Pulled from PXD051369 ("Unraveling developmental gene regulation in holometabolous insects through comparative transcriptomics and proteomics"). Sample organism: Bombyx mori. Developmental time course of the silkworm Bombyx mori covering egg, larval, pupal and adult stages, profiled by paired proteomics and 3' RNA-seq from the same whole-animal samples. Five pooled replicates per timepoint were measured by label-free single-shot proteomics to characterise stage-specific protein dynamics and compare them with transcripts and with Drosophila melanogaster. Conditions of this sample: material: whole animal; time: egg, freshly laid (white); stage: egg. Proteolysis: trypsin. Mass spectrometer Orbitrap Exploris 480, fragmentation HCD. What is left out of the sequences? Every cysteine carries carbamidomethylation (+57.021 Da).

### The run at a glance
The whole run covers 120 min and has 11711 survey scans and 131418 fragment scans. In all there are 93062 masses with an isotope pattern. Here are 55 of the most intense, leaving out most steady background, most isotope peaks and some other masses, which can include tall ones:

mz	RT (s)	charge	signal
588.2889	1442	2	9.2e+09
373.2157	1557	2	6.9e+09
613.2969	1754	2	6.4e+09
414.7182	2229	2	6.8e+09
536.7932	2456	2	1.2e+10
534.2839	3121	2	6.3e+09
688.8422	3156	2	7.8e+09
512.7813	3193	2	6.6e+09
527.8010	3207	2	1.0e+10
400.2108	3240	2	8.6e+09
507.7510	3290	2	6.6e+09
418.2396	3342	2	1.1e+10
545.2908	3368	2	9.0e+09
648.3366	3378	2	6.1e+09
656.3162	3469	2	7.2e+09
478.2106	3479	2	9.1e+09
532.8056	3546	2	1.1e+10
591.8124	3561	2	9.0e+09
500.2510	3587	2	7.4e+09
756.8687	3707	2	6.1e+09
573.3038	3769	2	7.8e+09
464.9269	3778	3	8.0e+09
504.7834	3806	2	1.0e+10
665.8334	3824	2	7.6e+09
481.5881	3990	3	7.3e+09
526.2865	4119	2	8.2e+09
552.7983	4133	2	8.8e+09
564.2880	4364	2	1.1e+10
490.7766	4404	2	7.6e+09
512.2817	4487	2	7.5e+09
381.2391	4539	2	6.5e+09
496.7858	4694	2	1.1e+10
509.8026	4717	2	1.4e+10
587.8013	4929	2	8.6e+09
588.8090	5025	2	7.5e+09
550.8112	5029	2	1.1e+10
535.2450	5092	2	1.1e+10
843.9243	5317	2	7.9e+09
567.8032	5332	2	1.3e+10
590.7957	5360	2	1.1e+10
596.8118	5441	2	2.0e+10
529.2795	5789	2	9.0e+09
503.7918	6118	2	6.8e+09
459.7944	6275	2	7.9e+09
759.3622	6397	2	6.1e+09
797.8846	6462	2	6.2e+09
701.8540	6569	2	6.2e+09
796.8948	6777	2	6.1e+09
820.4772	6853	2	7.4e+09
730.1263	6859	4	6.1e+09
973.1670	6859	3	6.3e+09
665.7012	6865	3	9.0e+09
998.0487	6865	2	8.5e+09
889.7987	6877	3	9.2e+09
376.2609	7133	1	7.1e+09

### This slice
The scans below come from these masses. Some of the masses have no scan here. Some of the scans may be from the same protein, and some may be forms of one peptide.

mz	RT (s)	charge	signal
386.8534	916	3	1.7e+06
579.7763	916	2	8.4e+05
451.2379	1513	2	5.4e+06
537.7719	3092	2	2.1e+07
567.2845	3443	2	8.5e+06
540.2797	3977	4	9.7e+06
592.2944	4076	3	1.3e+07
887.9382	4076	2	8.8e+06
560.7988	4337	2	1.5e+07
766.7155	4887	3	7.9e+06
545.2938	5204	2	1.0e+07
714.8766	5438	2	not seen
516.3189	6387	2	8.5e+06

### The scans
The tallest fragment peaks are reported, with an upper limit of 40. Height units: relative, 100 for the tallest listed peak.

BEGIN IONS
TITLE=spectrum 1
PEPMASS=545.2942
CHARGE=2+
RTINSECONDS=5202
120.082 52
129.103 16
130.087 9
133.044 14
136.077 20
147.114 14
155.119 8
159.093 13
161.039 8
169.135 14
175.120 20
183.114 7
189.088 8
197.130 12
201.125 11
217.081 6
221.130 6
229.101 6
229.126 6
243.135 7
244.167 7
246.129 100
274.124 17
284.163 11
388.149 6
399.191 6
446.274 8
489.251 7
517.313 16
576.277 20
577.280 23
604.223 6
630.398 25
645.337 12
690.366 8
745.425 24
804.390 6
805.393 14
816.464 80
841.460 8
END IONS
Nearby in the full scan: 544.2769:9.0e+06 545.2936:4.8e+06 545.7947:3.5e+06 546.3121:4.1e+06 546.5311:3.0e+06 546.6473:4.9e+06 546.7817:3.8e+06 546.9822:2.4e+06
Fragment ions: 175.120 [y1+], 446.274 [y4+], 517.313 [y5+], 630.398 [y6+], 745.425 [y7+], 816.464 [y8+], 274.124 [b2+], 133.044 [a1+], 246.129 [a2+], 183.114 [internal SL-H2O], 201.125 [internal SL]
Assignment: CIADLASLAR
Assignment confidence: 99%

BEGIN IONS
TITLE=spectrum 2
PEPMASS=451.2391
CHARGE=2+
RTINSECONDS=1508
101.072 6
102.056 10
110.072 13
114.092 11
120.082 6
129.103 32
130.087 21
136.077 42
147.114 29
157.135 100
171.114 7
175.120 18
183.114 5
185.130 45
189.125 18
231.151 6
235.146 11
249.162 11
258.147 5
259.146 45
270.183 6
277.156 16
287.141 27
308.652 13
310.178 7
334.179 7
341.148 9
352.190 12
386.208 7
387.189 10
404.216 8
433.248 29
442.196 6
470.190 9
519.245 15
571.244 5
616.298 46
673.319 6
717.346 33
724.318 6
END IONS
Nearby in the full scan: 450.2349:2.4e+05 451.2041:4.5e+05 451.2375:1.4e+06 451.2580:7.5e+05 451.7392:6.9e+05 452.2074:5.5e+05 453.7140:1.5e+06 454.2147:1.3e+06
Fragment ions: 147.114 [y1+], 404.216 [y3+], 519.245 [y4+], 616.298 [y5+], 308.652 [y5++], 717.346 [y6+], 185.130 [b2+], 129.103 [y1-H2O+], 130.087 [y1-NH3+], 258.147 [y2-H2O+], 386.208 [y3-H2O+], 387.189 [y3-NH3+], 157.135 [a2+], 341.148 [internal PDQ], 442.196 [internal TPDQ], 470.190 [internal PDQE], 101.072 [Q immonium], 102.056 [E immonium]
Assignment: AITPDQEK
Assignment confidence: 99%

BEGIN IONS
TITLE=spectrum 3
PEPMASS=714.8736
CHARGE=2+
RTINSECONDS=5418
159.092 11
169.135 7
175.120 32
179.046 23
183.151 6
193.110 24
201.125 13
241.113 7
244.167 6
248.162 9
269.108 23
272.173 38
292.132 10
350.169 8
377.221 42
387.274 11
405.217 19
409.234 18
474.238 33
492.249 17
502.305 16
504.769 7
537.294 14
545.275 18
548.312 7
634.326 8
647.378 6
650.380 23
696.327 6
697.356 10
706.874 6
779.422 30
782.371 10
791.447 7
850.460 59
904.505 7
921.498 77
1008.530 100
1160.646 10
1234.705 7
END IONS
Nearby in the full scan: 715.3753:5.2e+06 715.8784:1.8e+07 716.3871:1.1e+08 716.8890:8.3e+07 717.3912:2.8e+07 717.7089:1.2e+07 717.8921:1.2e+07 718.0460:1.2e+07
Fragment ions: 248.162 [y2+], 548.312 [y5+], 647.378 [y6+], 1160.646 [y10+], 269.108 [b2+], 782.371 [b6+], 350.169 [b3-H2O+], 241.113 [a2+], 159.092 [W immonium]
Assignment: HMVDWIVSNVTK
Assignment confidence: 90%

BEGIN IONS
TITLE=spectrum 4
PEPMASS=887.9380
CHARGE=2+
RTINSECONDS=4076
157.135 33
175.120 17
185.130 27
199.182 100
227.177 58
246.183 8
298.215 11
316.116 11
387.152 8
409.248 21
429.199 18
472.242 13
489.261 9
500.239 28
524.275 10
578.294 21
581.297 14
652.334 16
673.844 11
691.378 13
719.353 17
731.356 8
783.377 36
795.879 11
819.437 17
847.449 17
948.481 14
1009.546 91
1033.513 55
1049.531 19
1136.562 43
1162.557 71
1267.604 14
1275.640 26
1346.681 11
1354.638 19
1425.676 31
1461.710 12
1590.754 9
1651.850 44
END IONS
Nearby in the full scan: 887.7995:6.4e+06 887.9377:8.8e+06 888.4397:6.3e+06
Fragment ions: 175.120 [y1+], 489.261 [y3+], 719.353 [y5+], 847.449 [y6+], 1033.513 [y8+], 1162.557 [y9+], 1275.640 [y10+], 1346.681 [y11+], 673.844 [y11++], 1461.710 [y12+], 731.356 [y12++], 1590.754 [y13+], 795.879 [y13++], 185.130 [b2+], 429.199 [b4+], 500.239 [b5+], 157.135 [a2+], 472.242 [a5+], 316.116 [internal EDA]
Assignment: ALEDAIEGEKTEQWR
Assignment confidence: 99%

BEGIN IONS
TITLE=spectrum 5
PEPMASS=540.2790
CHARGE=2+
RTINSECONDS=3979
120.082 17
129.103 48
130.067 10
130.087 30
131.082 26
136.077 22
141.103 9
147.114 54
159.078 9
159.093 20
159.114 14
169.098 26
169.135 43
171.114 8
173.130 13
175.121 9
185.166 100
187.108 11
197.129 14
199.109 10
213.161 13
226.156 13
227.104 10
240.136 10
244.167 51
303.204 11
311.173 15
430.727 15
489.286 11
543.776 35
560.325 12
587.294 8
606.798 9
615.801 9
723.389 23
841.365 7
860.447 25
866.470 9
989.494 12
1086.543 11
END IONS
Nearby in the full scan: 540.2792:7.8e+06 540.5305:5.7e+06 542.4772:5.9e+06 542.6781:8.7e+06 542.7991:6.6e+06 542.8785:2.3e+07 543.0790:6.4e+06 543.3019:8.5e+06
Fragment ions: none made
Assignment: unknown

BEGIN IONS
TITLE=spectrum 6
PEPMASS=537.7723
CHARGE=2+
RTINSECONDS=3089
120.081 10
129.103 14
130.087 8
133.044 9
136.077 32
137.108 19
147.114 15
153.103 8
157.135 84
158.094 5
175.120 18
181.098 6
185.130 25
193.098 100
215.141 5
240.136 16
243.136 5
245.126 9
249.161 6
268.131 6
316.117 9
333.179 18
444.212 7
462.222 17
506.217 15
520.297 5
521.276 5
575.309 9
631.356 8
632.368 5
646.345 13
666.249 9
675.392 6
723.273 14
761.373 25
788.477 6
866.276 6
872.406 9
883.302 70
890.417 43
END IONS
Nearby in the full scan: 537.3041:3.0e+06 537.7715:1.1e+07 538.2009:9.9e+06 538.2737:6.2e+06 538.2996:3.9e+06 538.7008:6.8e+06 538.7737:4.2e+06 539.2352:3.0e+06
Compared with scan 4, this peptide measures about 700.33 Da lighter. Shared peaks include scan 4's b2+. Moved by the same mass: scan 4's y6+ to 147.114 (y1+ here), y8+ to 333.179 (y3+ here), y9+ to 462.222 (y4+ here), y10+ to 575.309 (y5+ here), y11+ to 646.345 (y6+ here).
Fragment ions: 147.114 [y1+], 333.179 [y3+], 462.222 [y4+], 575.309 [y5+], 646.345 [y6+], 761.373 [y7+], 890.417 [y8+], 185.130 [b2+], 129.103 [y1-H2O+], 130.087 [y1-NH3+], 444.212 [y4-H2O+], 872.406 [y8-H2O+], 157.135 [a2+], 316.117 [internal EDA]
Assignment: ALEDAIEGEK
Assignment confidence: 99%

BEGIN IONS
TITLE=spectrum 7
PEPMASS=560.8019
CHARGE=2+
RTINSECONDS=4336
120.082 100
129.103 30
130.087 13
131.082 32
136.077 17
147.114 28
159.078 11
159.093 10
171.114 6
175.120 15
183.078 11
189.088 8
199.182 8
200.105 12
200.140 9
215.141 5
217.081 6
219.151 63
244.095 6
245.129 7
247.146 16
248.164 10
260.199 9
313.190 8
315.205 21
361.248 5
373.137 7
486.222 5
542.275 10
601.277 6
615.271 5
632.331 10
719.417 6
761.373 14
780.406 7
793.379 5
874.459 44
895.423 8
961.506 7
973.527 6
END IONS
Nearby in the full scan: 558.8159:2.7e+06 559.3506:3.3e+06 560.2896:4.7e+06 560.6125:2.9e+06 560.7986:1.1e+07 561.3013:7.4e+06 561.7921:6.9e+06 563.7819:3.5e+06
Fragment ions: 147.114 [y1+], 260.199 [y2+], 632.331 [y5+], 761.373 [y6+], 874.459 [y7+], 973.527 [y8+], 247.146 [b2+], 129.103 [y1-H2O+], 130.087 [y1-NH3+], 219.151 [a2+], 244.095 [internal EN], 373.137 [internal ENE], 486.222 [internal LENE], 120.082 [F immonium]
Assignment: FVLENEELK
Assignment confidence: 99%

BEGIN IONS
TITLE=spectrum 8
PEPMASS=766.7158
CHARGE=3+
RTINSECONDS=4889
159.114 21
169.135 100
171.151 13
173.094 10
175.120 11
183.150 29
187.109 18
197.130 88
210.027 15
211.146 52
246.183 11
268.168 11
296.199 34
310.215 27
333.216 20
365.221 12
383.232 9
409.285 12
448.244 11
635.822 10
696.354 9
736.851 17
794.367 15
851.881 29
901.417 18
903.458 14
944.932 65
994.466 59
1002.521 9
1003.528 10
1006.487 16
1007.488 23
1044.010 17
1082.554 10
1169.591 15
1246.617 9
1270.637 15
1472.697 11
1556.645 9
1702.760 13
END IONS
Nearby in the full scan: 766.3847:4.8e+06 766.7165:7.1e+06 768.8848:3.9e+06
Fragment ions: none made
Assignment: unassigned

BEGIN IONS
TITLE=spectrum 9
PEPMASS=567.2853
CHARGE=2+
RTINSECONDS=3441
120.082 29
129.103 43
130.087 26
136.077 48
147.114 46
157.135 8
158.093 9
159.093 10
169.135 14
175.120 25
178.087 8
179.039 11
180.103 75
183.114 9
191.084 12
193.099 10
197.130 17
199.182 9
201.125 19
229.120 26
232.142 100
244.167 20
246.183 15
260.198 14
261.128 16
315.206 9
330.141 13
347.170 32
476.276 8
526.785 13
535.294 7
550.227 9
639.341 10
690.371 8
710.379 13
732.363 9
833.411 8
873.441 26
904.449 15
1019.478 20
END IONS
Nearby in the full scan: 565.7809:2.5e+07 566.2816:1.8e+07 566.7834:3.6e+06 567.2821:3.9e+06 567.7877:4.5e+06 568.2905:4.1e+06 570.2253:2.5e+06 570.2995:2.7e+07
Fragment ions: 147.114 [y1+], 246.183 [y2+], 476.276 [y4+], 639.341 [y5+], 710.379 [y6+], 873.441 [y7+], 261.128 [b2+], 129.103 [y1-H2O+], 130.087 [y1-NH3+], 197.130 [b2-CH4SO+], 136.077 [Y immonium]
Assignment: LM[Oxidation]YAYTEVK
Assignment confidence: 99%

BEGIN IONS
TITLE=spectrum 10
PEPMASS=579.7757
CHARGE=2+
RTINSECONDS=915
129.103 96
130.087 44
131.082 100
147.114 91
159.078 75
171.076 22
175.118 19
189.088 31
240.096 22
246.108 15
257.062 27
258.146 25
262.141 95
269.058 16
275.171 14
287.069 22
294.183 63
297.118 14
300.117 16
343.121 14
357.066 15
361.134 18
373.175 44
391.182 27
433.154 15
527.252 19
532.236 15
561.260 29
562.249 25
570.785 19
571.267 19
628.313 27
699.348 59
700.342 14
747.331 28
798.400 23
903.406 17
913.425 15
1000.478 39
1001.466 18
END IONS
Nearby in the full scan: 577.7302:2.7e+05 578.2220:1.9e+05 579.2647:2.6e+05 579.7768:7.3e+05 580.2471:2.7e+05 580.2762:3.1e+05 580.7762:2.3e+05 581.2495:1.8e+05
Fragment ions: 147.114 [y1+], 275.171 [y2+], 527.252 [y4+], 628.313 [y5+], 699.348 [y6+], 798.400 [y7+], 913.425 [y8+], 1000.478 [y9+], 159.078 [b2+], 246.108 [b3+], 361.134 [b4+], 129.103 [y1-H2O+], 130.087 [y1-NH3+], 258.146 [y2-NH3+], 373.175 [y3-NH3+], 343.121 [b4-H2O+], 131.082 [a2+], 571.267 [prec-NH3++]
Assignment: SASDVATHDQK
Assignment confidence: 99%

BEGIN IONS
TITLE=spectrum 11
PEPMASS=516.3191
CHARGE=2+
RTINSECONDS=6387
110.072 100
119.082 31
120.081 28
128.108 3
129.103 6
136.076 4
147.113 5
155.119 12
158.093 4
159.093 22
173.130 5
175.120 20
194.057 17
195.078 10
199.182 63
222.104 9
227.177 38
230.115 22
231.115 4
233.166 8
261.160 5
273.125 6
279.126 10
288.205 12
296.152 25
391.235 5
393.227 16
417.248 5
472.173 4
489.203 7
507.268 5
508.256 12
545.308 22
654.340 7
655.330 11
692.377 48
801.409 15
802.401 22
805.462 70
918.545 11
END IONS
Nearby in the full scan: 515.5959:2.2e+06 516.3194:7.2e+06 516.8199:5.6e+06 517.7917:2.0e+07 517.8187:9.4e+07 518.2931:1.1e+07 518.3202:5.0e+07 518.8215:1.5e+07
Fragment ions: 175.120 [y1+], 288.205 [y2+], 417.248 [y3+], 545.308 [y4+], 692.377 [y5+], 805.462 [y6+], 918.545 [y7+], 227.177 [b2+], 158.093 [y1-NH3+], 199.182 [a2+], 233.166 [internal LF-CO], 261.160 [internal LF], 120.081 [F immonium]
Assignment: LLLFQELR
Assignment confidence: 99%

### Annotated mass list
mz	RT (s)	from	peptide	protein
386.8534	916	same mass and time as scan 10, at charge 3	SASDVATHDQK	ATP synthase subunit b (Q2F5T4)
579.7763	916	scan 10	SASDVATHDQK	ATP synthase subunit b (Q2F5T4)
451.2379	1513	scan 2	AITPDQEK	ATP synthase subunit b (Q2F5T4)
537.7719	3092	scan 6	ALEDAIEGEK	ATP synthase subunit b (Q2F5T4)
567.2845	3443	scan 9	LM[Oxidation]YAYTEVK	ATP synthase subunit b (Q2F5T4)
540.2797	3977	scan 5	unknown	-
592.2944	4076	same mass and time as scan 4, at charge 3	ALEDAIEGEKTEQWR	ATP synthase subunit b (Q2F5T4)
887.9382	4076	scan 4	ALEDAIEGEKTEQWR	ATP synthase subunit b (Q2F5T4)
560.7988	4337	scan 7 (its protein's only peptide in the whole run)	FVLENEELK	DUF3730 domain-containing protein (A0A8R2M4H9) (rests on one peptide)
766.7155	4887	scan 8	unknown	-
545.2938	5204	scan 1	CIADLASLAR	ATP synthase subunit b (Q2F5T4)
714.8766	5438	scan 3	HMVDWIVSNVTK	ATP synthase subunit b (Q2F5T4)
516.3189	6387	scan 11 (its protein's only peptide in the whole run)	LLLFQELR	Similar to poly(A)-specific ribonuclease, PARN (B9X256) (rests on one peptide)

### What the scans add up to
- Scans 1, 2, 3, 4, 6, 9 and 10: 7 peptides of ATP synthase subunit b (Q2F5T4). These scans cover residues 25-35, 139-153, 180-188, 208-227 and 233-242 of its 243 residues.